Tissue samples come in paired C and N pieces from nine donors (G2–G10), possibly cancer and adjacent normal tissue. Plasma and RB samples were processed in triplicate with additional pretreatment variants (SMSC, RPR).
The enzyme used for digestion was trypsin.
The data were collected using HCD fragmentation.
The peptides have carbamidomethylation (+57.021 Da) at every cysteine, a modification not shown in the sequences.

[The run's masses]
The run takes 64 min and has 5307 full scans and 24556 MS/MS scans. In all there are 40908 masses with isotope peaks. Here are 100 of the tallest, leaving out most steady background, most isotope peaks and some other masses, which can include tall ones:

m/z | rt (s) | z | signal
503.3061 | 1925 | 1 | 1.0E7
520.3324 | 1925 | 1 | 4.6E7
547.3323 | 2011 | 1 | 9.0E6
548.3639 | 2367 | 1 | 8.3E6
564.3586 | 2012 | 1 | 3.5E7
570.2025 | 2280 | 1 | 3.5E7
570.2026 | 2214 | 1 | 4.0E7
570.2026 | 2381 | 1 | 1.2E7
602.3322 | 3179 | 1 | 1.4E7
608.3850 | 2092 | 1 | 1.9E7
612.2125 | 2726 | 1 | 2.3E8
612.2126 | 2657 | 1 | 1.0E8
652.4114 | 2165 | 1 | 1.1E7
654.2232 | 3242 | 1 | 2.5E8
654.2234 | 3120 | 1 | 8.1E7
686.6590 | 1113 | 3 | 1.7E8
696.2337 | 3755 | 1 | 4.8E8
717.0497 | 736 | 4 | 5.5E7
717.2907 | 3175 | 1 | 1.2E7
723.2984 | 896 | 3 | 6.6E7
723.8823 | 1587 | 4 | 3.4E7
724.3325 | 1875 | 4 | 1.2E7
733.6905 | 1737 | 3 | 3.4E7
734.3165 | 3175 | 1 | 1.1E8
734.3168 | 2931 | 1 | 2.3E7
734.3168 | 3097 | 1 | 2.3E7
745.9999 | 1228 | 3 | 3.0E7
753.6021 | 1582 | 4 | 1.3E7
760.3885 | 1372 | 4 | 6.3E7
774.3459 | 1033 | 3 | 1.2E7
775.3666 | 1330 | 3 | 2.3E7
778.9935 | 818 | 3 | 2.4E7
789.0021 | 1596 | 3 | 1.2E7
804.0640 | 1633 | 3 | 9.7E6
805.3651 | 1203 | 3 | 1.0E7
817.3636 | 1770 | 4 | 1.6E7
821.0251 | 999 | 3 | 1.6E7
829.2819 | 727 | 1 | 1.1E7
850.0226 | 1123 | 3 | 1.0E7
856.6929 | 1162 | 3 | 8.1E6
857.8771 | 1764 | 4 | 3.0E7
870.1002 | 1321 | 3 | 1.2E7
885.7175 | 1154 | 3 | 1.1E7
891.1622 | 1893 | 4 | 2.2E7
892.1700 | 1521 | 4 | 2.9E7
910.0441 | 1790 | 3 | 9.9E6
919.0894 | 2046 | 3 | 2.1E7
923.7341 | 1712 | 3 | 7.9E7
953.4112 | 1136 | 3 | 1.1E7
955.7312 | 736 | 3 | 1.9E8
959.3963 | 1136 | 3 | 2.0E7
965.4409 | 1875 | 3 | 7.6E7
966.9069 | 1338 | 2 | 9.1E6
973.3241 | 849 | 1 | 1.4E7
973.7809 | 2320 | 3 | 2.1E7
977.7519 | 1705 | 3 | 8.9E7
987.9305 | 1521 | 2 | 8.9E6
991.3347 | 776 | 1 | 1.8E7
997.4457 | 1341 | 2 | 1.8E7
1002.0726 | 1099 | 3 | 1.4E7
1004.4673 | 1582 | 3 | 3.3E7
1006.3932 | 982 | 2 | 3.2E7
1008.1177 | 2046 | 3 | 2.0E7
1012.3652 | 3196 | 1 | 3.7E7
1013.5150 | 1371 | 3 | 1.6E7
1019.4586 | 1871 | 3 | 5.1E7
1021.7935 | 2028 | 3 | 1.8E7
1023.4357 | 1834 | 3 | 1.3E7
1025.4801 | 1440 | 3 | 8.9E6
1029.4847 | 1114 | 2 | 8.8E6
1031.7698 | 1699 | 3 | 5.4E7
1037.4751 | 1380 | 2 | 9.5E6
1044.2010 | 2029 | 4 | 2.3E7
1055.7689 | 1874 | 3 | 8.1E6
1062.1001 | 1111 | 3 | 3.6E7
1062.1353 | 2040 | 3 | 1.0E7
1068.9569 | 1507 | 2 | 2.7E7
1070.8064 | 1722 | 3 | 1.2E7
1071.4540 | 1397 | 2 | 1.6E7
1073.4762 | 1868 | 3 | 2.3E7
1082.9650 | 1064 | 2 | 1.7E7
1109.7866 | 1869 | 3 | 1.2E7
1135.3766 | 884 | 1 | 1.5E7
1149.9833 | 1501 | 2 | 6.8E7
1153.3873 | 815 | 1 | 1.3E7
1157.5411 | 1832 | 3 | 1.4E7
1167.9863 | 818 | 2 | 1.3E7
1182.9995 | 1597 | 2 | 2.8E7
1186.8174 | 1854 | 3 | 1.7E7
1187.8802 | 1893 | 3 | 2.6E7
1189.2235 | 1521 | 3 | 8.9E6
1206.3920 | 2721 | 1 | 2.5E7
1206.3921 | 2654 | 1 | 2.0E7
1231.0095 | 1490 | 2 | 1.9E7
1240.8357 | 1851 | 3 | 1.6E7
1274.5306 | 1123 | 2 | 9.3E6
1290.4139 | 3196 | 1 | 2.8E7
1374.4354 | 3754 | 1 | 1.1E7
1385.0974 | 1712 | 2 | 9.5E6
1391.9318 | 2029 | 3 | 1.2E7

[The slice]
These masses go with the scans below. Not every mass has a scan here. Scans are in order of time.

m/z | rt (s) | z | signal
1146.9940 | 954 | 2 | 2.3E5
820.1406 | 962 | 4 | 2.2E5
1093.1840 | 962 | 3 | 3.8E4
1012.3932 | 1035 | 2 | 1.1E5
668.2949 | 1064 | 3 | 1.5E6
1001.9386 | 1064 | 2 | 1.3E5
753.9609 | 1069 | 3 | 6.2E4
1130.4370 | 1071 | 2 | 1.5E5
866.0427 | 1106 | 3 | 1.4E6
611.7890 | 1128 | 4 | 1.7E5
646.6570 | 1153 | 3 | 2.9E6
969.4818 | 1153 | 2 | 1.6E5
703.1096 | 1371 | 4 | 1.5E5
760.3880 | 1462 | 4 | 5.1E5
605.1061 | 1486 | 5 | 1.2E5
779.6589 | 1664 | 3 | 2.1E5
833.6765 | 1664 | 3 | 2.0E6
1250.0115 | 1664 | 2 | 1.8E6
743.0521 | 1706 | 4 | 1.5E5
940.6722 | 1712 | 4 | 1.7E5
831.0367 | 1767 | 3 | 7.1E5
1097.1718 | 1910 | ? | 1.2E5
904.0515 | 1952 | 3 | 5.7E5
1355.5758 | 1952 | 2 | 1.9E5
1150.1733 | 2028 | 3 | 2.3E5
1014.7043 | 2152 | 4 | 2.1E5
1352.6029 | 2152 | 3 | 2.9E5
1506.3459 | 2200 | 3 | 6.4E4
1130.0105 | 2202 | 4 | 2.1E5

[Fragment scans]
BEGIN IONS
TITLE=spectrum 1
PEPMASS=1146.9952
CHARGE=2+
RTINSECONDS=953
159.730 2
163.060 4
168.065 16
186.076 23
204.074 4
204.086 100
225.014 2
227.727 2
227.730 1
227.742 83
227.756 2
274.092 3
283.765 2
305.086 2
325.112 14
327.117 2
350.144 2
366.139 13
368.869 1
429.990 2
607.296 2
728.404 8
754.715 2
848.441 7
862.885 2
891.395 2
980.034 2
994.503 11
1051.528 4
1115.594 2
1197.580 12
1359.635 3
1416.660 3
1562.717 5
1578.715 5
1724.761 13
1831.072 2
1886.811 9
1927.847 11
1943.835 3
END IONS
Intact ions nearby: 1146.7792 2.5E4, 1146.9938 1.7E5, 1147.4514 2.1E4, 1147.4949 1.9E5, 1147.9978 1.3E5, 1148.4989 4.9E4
Peptide: MFKAEIPFSNVM[Oxidation]TCEDDDK (confidence 40%)
Assignments:
mz,ion
1886.81,y16
1051.53,b9
607.30,b5

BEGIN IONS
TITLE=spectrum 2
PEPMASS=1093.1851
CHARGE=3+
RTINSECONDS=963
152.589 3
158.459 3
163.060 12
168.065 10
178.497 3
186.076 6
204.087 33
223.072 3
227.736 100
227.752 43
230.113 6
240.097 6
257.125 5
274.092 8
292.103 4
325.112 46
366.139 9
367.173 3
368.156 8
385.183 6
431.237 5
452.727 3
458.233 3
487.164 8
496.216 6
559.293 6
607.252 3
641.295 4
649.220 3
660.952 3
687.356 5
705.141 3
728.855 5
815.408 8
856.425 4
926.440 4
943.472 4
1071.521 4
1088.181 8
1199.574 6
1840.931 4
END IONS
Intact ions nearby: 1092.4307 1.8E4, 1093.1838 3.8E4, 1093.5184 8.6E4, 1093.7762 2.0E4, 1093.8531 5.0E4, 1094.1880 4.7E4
Peptide: TQPQSQQQQQQQQQQQQQQQQQQQQR (confidence 90%)
Assignments:
mz,ion
815.41,y6
1199.57,y9
559.29,y4
230.11,b2
687.36,y5
431.24,y3
926.44,b8
943.47,y7
1071.52,y8
856.43,y13^2

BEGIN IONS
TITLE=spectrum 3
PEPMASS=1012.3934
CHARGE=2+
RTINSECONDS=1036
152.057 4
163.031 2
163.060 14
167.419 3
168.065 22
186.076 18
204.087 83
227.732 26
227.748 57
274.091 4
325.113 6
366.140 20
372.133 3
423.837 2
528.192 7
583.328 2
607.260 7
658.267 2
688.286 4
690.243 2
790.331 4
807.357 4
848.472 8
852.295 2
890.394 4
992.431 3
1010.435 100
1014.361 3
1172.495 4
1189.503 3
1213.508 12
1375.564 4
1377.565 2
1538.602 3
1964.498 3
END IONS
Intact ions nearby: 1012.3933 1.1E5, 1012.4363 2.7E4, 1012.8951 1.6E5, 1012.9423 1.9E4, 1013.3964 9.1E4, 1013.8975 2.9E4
Peptide: no confident match

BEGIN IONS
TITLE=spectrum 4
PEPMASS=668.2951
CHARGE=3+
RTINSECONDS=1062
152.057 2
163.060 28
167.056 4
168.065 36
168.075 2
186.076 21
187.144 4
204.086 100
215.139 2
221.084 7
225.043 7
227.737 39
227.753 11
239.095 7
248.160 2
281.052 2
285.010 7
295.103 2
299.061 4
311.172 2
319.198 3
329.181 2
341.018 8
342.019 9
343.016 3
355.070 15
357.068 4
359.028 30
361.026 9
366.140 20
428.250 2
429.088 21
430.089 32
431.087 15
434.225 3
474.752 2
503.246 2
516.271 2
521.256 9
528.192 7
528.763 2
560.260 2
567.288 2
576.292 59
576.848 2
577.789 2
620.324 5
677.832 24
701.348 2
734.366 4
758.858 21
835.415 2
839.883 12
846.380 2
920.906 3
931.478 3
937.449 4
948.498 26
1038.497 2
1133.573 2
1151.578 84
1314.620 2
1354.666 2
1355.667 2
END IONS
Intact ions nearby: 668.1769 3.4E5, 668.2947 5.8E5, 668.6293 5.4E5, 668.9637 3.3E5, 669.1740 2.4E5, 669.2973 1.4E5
Peptide: ITN[Glycan:HexNAc2Hex4]VSDATK (confidence 90%)
Assignments:
mz,ion
204.09,HexNAc oxonium
1151.58,Y1
576.29,Y1^2
168.07,HexNAc-2H2O oxonium
948.50,Y0
677.83,Y2^2
758.86,Y3^2
186.08,HexNAc-H2O oxonium
366.14,HexHexNAc oxonium
839.88,Y4^2
521.26,y5
528.19,Hex2HexNAc oxonium
620.32,y6
187.14,a2
734.37,y7
920.91,Y5^2
434.23,y4
319.20,y3
1355.67,Y2+i
701.35,b7
1354.67,Y2
329.18,b3
311.17,b3-18
835.42,y8
428.25,b4
215.14,b2
560.26,Y4^3
248.16,y2
474.75,Y0^2
503.25,y5-18

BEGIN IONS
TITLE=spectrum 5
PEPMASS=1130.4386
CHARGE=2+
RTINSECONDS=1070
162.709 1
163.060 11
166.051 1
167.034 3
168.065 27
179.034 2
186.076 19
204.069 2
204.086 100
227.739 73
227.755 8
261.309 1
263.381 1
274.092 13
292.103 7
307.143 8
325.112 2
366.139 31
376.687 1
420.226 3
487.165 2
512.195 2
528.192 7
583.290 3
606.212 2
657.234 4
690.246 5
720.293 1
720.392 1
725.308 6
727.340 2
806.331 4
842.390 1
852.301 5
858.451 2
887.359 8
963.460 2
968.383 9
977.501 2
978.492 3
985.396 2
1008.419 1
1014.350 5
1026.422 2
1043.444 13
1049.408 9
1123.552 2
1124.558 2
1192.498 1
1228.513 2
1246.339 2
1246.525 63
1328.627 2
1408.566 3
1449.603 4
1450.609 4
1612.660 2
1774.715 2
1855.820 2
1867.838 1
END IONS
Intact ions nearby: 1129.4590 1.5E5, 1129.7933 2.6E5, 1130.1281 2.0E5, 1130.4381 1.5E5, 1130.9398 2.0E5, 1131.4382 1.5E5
Peptide: SDNGSYICK with an N-glycan of about 1216 Da, composition not settled (confidence 90%)
Assignments:
mz,ion
204.09,HexNAc oxonium
1246.53,Y1
366.14,HexHexNAc oxonium
168.07,HexNAc-2H2O oxonium
186.08,HexNAc-H2O oxonium
1043.44,Y0
968.38,Y5^2
887.36,Y4^2
307.14,y2
528.19,Hex2HexNAc oxonium
725.31,Y2^2
806.33,Y3^2
1450.61,Y2+i
1449.60,Y2
420.23,y3
583.29,y4
727.34,y6
606.21,b6-18
720.29,b7-17

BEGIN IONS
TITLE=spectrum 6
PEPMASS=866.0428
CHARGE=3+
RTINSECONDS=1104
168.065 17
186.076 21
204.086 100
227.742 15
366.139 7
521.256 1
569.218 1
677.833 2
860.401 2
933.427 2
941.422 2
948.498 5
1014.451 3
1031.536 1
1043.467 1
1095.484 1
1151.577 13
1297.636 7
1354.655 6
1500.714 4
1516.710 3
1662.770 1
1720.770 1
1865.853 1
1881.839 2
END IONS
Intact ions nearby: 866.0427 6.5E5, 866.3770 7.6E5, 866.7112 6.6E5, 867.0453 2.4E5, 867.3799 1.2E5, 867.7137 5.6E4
Peptide: unassigned

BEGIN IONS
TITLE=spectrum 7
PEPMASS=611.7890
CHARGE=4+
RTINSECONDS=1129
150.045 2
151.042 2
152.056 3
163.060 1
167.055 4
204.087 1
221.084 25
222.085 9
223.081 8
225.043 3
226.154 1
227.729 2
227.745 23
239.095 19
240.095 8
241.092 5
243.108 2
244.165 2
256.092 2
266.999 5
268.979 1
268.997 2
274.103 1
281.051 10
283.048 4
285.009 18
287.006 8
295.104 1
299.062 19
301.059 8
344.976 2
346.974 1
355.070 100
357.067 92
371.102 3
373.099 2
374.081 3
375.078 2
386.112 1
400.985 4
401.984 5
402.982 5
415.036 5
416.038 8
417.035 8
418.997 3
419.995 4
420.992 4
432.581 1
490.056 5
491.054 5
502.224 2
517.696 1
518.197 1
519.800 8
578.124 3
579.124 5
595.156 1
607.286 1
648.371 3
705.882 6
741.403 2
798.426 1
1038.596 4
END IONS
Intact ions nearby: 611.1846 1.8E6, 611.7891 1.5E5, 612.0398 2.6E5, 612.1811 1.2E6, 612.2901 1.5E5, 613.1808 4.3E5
Peptide: EGGCSTEQNADASVPENTKPKPK (confidence 90%)
Assignments:
mz,ion
519.80,y9^2
705.88,y13^2
1038.60,y9
648.37,y12^2
244.17,y2
741.40,y14^2
226.15,y2-18
386.11,b4-18
607.29,prec-18^4
798.43,y15^2
432.58,y12^3

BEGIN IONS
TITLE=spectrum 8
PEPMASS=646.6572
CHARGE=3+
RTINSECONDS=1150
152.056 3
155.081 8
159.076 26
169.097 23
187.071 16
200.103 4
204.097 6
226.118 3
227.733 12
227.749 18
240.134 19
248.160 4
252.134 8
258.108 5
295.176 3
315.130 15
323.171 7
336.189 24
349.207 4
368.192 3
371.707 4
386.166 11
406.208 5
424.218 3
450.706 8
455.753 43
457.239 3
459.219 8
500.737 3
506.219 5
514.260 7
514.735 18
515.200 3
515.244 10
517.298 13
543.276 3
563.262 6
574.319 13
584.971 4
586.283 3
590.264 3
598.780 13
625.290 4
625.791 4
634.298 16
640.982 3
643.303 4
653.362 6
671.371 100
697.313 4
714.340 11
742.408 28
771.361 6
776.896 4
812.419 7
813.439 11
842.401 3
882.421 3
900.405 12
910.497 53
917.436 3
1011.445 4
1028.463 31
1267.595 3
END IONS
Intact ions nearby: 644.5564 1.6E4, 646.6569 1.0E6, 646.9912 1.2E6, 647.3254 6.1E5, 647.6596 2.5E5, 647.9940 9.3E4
Peptide: DAQAEKQEQPAAPGPATTK (confidence 99%)
Assignments:
mz,ion
671.37,y7
910.50,y10
455.75,y10^2
1028.46,b9
742.41,y8
159.08,a2
336.19,y7^2
169.10,int PA
240.13,int PAA
514.74,b9^2
634.30,b12^2
187.07,b2
315.13,b3
598.78,b11^2
517.30,y5
574.32,y6
900.41,b8
386.17,b4
813.44,y9
515.24,int EKQE
252.13,int PGP
450.71,b8^2
155.08,int PG
323.17,int APGP
812.42,y16^2
514.26,int KQEQ
563.26,b10^2
771.36,b7
653.36,y7-18
258.11,int QE
506.22,b9-17^2
1011.45,b9-17
200.10,int AQ
643.30,b6
625.79,b12-17^2
248.16,y2
349.21,y3
371.71,y8^2
776.90,y15^2
625.29,b6-18
640.98,prec-17^3
424.22,int PGPAT
590.26,b11-17^2
1267.60,b12
457.24,int QAEK
226.12,int QP
368.19,int QPAA

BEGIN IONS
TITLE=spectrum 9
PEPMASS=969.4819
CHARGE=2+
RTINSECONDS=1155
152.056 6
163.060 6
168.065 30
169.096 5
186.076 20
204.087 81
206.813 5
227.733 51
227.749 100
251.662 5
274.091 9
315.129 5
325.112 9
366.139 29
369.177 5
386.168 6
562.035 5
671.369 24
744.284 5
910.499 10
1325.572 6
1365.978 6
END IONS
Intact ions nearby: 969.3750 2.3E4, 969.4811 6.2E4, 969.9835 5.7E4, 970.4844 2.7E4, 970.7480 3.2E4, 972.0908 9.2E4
The same neutral mass as scan 8, at another charge and at about the same time. Shared peaks include scan 8's b3, b4, y7 and y10.
Peptide: DAQAEKQEQPAAPGPATTK (confidence 60%)
Assignments:
mz,ion
671.37,y7
910.50,y10
386.17,b4
315.13,b3

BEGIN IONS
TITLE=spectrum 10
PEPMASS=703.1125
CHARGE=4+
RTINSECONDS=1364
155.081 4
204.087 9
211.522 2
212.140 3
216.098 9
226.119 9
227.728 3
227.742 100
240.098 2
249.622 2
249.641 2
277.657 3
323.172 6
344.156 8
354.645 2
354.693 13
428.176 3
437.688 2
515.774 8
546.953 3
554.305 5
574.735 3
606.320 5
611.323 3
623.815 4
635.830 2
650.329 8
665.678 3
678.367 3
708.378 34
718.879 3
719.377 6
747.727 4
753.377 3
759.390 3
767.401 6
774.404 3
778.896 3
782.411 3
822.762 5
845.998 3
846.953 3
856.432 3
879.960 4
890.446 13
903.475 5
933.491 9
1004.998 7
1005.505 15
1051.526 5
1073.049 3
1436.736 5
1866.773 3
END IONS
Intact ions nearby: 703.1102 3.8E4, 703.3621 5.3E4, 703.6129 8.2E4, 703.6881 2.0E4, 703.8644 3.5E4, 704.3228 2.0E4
Peptide: SQQPAGPPAQQRPPPQGGPPQPGPGPQR (confidence 90%)
Assignments:
mz,ion
708.38,y7
890.45,b18^2
354.69,y7^2
216.10,b2
933.49,y9
226.12,int PAG
344.16,b3
515.77,y10^2
323.17,int PPQ
554.31,y5
822.76,y25^3
1051.53,b21^2
623.82,b12^2
747.73,y22^3
277.66,y5^2
611.32,y6
782.41,y16^2
678.37,int PPAQQR

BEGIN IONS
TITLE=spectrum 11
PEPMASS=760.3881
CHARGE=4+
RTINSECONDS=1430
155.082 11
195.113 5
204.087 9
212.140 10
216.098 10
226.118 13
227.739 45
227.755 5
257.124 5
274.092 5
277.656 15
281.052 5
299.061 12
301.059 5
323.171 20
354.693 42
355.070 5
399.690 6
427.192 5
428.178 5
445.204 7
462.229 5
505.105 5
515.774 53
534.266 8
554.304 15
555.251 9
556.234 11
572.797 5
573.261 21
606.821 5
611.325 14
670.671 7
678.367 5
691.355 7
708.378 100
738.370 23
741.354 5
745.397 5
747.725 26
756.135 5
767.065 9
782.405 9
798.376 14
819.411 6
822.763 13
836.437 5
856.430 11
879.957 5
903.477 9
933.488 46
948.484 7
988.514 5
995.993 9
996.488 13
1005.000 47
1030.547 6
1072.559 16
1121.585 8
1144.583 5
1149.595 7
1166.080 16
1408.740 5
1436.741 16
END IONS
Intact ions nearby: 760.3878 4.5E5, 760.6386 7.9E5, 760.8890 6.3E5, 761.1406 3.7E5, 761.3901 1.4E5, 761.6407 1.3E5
Relative to scan 10, the neutral mass is about 229.10 Da heavier. Shared peaks include that scan's y6, y7, y7^2, y9, y10^2, y16^2, y22^3 and y25^3. Shifted by that mass, divided by the ion's charge: that scan's b2 to 445.20 (b4 here), b3 to 573.26 (b5 here), b12^2 to 738.37 (b14^2 here), b18^2 to 1005.00 (b20^2 here), b21^2 to 1166.08 (b23^2 here).
Peptide: QTSQQPAGPPAQQRPPPQGGPPQPGPGPQR (confidence 90%)
Assignments:
mz,ion
708.38,y7
515.77,y10^2
1005.00,b20^2
933.49,y9
354.69,y7^2
747.73,y22^3
738.37,b14^2
573.26,b5
323.17,int PPQ
1166.08,b23^2
1072.56,y21^2
554.30,y5
277.66,y5^2
611.33,y6
798.38,b8
822.76,y25^3
226.12,int QP
996.49,b20-17^2
155.08,int GP
556.23,b5-17
216.10,int SQ
995.99,b20-18^2
555.25,b5-18
782.41,y16^2
534.27,int PPPQGG
445.20,b4
691.36,y7-17
1149.60,y23^2
1030.55,y10
819.41,y8-17
836.44,y8
988.51,y19^2
756.14,prec-17^4
741.35,b7
257.12,int QQ
195.11,int PP
678.37,int PPAQQR
1144.58,y12
428.18,b4-17
427.19,b4-18
572.80,y12^2

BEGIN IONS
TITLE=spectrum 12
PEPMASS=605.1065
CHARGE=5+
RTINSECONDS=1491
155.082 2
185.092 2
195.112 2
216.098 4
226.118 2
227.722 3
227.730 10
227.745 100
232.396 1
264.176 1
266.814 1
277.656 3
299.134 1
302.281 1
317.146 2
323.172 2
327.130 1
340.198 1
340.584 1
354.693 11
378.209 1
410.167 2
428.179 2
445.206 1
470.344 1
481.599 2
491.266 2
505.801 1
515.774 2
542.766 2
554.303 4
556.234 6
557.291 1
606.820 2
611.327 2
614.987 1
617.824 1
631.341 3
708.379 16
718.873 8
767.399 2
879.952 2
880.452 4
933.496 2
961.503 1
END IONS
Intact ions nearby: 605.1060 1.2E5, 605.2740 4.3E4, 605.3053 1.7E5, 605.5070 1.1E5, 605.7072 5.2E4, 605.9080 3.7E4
Relative to scan 11, this peptide measures about 17.03 Da lighter. Recurring here: that scan's y5, y5^2, y6, y7, y7^2, y9 and y10^2. Moved by the same mass: scan 11's b4 to 428.18, b5 to 556.23.
Peptide: [Gln->pyro-Glu]-QTSQQPAGPPAQQRPPPQGGPPQPGPGPQR (confidence 60%)
Assignments:
mz,ion
708.38,y7
354.69,y7^2
556.23,b5
554.30,y5
277.66,y5^2
515.77,y10^2
410.17,b4-18
226.12,int PAG
317.15,int TSQ
611.33,y6
428.18,b4
933.50,y9
185.09,a2
323.17,int PPQ
445.21,int TSQQ
299.13,int TSQ-18

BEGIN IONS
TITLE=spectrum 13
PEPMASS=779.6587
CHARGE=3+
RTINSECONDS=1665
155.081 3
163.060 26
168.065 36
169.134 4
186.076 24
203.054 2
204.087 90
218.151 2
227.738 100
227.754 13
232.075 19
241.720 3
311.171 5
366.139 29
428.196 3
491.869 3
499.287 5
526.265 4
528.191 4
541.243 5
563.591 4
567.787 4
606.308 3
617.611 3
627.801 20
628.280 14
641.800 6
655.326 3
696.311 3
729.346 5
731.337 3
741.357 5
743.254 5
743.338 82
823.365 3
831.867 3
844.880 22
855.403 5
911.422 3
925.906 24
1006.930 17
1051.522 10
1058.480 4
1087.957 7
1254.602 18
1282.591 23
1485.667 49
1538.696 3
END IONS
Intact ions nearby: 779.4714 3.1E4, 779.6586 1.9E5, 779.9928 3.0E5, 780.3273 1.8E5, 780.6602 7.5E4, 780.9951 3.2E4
Peptide: CAPVN[Glycan:HexNAc2Hex4]ISCYAK (confidence 90%)
Assignments:
mz,ion
204.09,HexNAc oxonium
743.34,Y1^2
1485.67,Y1
168.07,HexNAc-2H2O oxonium
366.14,HexHexNAc oxonium
925.91,Y3^2
186.08,HexNAc-H2O oxonium
1282.59,Y0
844.88,Y2^2
232.08,b2
1006.93,Y4^2
628.28,y5
1051.52,y9
1087.96,Y5^2
641.80,Y0^2
741.36,y6
541.24,y4
855.40,y7
311.17,int PVN
528.19,Hex2HexNAc oxonium
526.27,y9^2
563.59,Y2^3
428.20,b4
655.33,b6
617.61,Y3^3
218.15,y2

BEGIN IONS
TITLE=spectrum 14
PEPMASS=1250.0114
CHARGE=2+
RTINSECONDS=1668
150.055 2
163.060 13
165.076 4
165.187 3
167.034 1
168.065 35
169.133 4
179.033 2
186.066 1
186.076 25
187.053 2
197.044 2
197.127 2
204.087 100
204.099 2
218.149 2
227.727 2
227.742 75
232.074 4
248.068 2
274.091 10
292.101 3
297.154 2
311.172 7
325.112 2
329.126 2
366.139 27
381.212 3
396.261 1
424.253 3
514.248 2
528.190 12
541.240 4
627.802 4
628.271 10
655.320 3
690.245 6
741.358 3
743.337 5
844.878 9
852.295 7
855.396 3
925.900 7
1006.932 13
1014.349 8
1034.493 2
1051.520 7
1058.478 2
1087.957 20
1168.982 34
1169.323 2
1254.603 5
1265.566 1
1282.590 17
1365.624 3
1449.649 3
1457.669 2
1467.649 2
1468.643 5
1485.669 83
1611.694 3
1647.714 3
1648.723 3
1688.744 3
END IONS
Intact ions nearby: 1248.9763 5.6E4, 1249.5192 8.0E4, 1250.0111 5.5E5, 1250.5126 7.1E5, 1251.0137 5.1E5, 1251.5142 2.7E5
Peptide: CAPVNISCYAK, glycosylated (about 1216 Da of glycan, composition uncertain) (confidence 90%)
Assignments:
mz,ion
204.09,HexNAc oxonium
1485.67,Y1
168.07,HexNAc-2H2O oxonium
366.14,HexHexNAc oxonium
186.08,HexNAc-H2O oxonium
1087.96,Y5^2
1282.59,Y0
1006.93,Y4^2
528.19,Hex2HexNAc oxonium
628.27,y5
844.88,Y2^2
925.90,Y3^2
1051.52,y9
311.17,int PVN
743.34,Y1^2
232.07,b2
541.24,y4
169.13,int PV-28
655.32,b6
741.36,y6
424.25,int PVNI
1688.74,Y2
855.40,y7
381.21,y3
329.13,b3
218.15,y2
1034.49,y9-17
248.07,int SC
197.13,int PV

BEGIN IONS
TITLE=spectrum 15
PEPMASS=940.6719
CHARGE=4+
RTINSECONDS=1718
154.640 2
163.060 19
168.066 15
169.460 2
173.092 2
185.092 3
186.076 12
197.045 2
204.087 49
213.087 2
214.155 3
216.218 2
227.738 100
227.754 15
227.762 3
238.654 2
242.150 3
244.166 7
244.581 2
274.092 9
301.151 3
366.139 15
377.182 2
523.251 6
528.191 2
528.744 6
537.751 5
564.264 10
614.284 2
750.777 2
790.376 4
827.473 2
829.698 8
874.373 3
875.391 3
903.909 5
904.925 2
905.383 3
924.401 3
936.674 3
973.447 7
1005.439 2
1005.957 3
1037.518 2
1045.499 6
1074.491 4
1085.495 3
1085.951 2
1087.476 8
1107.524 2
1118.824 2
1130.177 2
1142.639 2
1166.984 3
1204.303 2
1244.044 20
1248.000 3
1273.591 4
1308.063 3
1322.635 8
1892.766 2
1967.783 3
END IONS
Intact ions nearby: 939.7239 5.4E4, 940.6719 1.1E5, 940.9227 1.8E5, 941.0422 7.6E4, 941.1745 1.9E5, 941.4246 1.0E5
Peptide: QLSTEAEDVTAQPDTPDSTDKDSPGEPSAESQAMPK (confidence 90%)
Assignments:
mz,ion
1244.04,y24^2
1087.48,y21^2
829.70,y24^3
973.45,b9
244.17,y2
523.25,y10^2
1045.50,y10
790.38,y7
1273.59,b12
1074.49,b10
242.15,b2
1308.06,y25^2
214.16,a2
874.37,b8

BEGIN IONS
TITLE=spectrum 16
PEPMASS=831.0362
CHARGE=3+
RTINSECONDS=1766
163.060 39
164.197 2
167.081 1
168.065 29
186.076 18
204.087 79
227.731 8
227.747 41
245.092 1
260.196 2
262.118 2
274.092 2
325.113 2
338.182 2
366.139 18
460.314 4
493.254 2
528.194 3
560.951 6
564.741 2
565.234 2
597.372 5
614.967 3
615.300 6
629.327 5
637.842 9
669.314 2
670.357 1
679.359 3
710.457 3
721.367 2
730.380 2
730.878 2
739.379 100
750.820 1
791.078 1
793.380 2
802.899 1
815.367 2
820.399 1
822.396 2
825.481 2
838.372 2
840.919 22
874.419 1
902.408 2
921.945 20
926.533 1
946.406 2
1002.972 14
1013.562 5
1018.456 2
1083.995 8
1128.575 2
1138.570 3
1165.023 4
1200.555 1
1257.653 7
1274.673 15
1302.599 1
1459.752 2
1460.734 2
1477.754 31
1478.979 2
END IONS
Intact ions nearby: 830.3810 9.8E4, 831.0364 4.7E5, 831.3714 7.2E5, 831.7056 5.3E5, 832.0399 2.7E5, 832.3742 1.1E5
Peptide: FN[Glycan:HexNAc2Hex5]STDIHSIIK (confidence 90%)
Assignments:
mz,ion
739.38,Y1^2
204.09,HexNAc oxonium
1477.75,Y1
168.07,HexNAc-2H2O oxonium
840.92,Y2^2
921.95,Y3^2
366.14,HexHexNAc oxonium
186.08,HexNAc-H2O oxonium
1274.67,Y0
1002.97,Y4^2
637.84,Y0^2
1084.00,Y5^2
560.95,Y2^3
615.30,Y3^3+i
1013.56,y9
597.37,y5
460.31,y4
528.19,Hex2HexNAc oxonium
614.97,Y3^3
710.46,y6
260.20,y2
1128.58,b10
338.18,int IHS
262.12,b2
902.41,b8
815.37,b7
493.25,Y1^3
565.23,b5
825.48,y7
926.53,y8
245.09,b2-17

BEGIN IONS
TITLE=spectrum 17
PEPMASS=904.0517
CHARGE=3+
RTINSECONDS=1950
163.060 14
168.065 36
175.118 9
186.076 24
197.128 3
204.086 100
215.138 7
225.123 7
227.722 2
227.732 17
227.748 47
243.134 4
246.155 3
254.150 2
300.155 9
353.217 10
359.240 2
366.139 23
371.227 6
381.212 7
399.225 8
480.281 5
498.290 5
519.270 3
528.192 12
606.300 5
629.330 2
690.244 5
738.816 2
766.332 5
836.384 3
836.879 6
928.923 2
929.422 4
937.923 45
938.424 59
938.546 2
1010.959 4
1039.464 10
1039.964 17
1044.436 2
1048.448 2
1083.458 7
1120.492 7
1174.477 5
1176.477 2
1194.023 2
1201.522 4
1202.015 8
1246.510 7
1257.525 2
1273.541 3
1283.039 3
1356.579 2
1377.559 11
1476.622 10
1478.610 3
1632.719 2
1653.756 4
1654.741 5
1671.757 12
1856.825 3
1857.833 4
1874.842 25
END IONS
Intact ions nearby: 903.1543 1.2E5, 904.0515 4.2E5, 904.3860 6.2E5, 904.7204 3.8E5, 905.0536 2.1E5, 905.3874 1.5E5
Peptide: ELGVVMYN[Glycan:HexNAc2Hex3Fuc1]CSCLAR (confidence 90%)
Assignments:
mz,ion
204.09,HexNAc oxonium
938.42,Y1^2+i
937.92,Y1^2
168.07,HexNAc-2H2O oxonium
1874.84,Y1
186.08,HexNAc-H2O oxonium
366.14,HexHexNAc oxonium
1039.96,Y2^2+i
528.19,Hex2HexNAc oxonium
1671.76,Y0
1039.46,Y2^2
175.12,y1
300.16,b3
399.23,b4
1202.02,Y4^2+i
225.12,b2-18
1120.49,Y3^2
215.14,a2
381.21,b4-18
371.23,a4
766.33,y6
480.28,b5-18
1174.48,y9
606.30,y5
498.29,b5
243.13,b2
1010.96,Y1+Fuc^2
1201.52,Y4^2
1273.54,y10
246.16,y2
519.27,y4
836.38,Y0^2
629.33,b6
359.24,y3
1048.45,b9-18

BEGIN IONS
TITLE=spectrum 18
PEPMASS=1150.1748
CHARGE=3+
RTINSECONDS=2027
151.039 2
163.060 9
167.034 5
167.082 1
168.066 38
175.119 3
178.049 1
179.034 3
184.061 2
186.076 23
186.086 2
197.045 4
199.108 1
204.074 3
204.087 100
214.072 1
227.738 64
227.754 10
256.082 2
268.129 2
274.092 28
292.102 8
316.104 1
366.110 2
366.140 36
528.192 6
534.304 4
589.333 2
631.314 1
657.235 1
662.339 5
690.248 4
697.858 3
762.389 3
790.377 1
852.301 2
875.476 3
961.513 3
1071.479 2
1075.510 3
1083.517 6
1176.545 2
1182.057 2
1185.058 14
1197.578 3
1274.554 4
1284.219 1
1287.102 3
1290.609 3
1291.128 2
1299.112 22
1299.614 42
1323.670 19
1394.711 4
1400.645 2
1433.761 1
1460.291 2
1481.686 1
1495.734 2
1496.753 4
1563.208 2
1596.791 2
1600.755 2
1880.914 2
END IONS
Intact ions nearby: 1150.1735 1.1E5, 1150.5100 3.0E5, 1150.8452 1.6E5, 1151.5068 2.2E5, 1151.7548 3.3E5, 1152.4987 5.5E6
Peptide: LDPPCTNTTAPSTYLNNPYVR carrying about 1054 Da of N-glycan of unsettled composition (confidence 90%)
Assignments:
mz,ion
204.09,HexNAc oxonium
1299.61,Y1^2+i
168.07,HexNAc-2H2O oxonium
366.14,HexHexNAc oxonium
186.08,HexNAc-H2O oxonium
1299.11,Y1^2
1323.67,y11
1083.52,y19^2
528.19,Hex2HexNAc oxonium
662.34,y11^2
1394.71,y12
534.30,y4
875.48,y7
175.12,y1
762.39,y6
1197.58,Y0^2
697.86,y12^2
1400.65,Y2^2
1596.79,y14
1071.48,b10
1481.69,Y3^2
631.31,y5-17

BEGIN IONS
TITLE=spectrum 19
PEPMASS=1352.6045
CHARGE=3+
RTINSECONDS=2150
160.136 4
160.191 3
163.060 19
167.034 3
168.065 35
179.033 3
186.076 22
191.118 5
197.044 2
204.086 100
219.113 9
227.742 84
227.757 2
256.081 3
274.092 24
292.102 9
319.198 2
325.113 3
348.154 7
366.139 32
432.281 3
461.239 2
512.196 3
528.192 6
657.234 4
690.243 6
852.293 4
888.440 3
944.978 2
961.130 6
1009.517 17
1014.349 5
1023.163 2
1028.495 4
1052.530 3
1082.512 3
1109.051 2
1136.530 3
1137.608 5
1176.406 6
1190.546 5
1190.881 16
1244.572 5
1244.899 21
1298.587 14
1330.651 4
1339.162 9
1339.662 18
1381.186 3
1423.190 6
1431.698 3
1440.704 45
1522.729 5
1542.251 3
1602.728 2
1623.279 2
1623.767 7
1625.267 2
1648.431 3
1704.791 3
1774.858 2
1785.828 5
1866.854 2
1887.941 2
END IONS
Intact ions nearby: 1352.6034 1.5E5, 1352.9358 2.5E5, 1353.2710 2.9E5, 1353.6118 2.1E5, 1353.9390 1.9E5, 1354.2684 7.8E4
Peptide: FAEINGSALCSYNIKPSEYTLTAK carrying about 1378 Da of N-glycan of unsettled composition (confidence 90%)
Assignments:
mz,ion
204.09,HexNAc oxonium
1440.70,Y1^2
168.07,HexNAc-2H2O oxonium
366.14,HexHexNAc oxonium
186.08,HexNAc-H2O oxonium
1339.66,Y0^2+i
1009.52,y9
1190.88,Y5^3+i
1339.16,Y0^2
219.11,b2
348.15,b3
528.19,Hex2HexNAc oxonium
191.12,a2
1190.55,Y5^3
1137.61,y10
1028.50,Y2^3
1082.51,Y3^3
1542.25,Y2^2
432.28,y4
1136.53,Y4^3
1774.86,y15
319.20,y3
461.24,b4
1623.28,Y3^2
1109.05,y20^2
1887.94,y16

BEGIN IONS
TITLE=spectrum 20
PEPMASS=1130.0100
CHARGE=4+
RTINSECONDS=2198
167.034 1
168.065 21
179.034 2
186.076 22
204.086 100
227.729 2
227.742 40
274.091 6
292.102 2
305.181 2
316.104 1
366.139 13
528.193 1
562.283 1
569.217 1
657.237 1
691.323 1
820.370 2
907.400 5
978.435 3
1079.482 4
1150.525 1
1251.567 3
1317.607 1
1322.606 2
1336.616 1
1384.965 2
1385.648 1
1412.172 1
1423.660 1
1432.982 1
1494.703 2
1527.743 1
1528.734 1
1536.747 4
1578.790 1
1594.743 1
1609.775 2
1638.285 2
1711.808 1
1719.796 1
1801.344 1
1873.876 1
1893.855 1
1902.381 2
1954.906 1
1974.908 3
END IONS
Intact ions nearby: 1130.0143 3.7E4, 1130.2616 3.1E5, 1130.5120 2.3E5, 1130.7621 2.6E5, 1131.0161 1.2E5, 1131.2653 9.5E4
Peptide: LHPNVTLDGESLVATATATASEEQEGTK with an N-glycan of about 1648 Da, composition not settled (confidence 90%)
Assignments:
mz,ion
204.09,HexNAc oxonium
186.08,HexNAc-H2O oxonium
168.07,HexNAc-2H2O oxonium
366.14,HexHexNAc oxonium
907.40,y8
1079.48,y10
1536.75,Y1^2
978.44,y9
1251.57,y12
1322.61,y13
1494.70,y15
1638.29,Y2^2
305.18,y3
820.37,y7
1609.78,Y1+Fuc^2
1150.53,y11
691.32,y6
1423.66,y14
528.19,Hex2HexNAc oxonium
562.28,y5

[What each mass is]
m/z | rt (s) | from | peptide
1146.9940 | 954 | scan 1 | MFKAEIPFSNVM[Oxidation]TCEDDDK (only a guess)
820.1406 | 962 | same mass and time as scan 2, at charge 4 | TQPQSQQQQQQQQQQQQQQQQQQQQR
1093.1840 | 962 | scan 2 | TQPQSQQQQQQQQQQQQQQQQQQQQR
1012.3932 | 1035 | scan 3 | unlabelled
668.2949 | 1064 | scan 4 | ITN[Glycan:HexNAc2Hex4]VSDATK
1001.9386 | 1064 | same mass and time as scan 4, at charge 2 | ITN[Glycan:HexNAc2Hex4]VSDATK
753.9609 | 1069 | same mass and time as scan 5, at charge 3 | SDNGSYICK carrying about 1216 Da of N-glycan of unsettled composition
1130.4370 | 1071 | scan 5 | SDNGSYICK with an N-glycan of about 1216 Da, composition not settled
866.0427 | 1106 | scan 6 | unlabelled
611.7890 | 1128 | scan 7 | EGGCSTEQNADASVPENTKPKPK
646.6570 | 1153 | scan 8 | DAQAEKQEQPAAPGPATTK
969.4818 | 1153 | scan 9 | DAQAEKQEQPAAPGPATTK (uncertain)
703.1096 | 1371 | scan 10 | SQQPAGPPAQQRPPPQGGPPQPGPGPQR
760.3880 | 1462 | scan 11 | QTSQQPAGPPAQQRPPPQGGPPQPGPGPQR
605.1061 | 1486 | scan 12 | [Gln->pyro-Glu]-QTSQQPAGPPAQQRPPPQGGPPQPGPGPQR (uncertain)
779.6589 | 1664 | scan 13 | CAPVN[Glycan:HexNAc2Hex4]ISCYAK
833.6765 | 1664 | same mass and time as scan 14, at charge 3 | CAPVNISCYAK carrying about 1216 Da of N-glycan of unsettled composition
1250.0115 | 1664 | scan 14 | CAPVNISCYAK with an N-glycan of about 1216 Da, composition not settled
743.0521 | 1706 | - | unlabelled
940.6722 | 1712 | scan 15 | QLSTEAEDVTAQPDTPDSTDKDSPGEPSAESQAMPK
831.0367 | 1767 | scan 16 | FN[Glycan:HexNAc2Hex5]STDIHSIIK
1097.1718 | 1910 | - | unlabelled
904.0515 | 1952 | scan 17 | ELGVVMYN[Glycan:HexNAc2Hex3Fuc1]CSCLAR
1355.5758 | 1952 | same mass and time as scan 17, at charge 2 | ELGVVMYN[Glycan:HexNAc2Hex3Fuc1]CSCLAR
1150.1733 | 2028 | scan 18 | LDPPCTNTTAPSTYLNNPYVR plus an N-glycan near 1054 Da; its composition is open
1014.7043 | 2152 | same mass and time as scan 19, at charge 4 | FAEINGSALCSYNIKPSEYTLTAK with an N-glycan of about 1378 Da, composition not settled
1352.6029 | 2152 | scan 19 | FAEINGSALCSYNIKPSEYTLTAK with an N-glycan of about 1378 Da, composition not settled
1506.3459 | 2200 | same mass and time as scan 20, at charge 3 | LHPNVTLDGESLVATATATASEEQEGTK with an N-glycan of about 1648 Da, composition not settled
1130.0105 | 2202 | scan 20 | LHPNVTLDGESLVATATATASEEQEGTK, glycosylated (about 1648 Da of glycan, composition uncertain)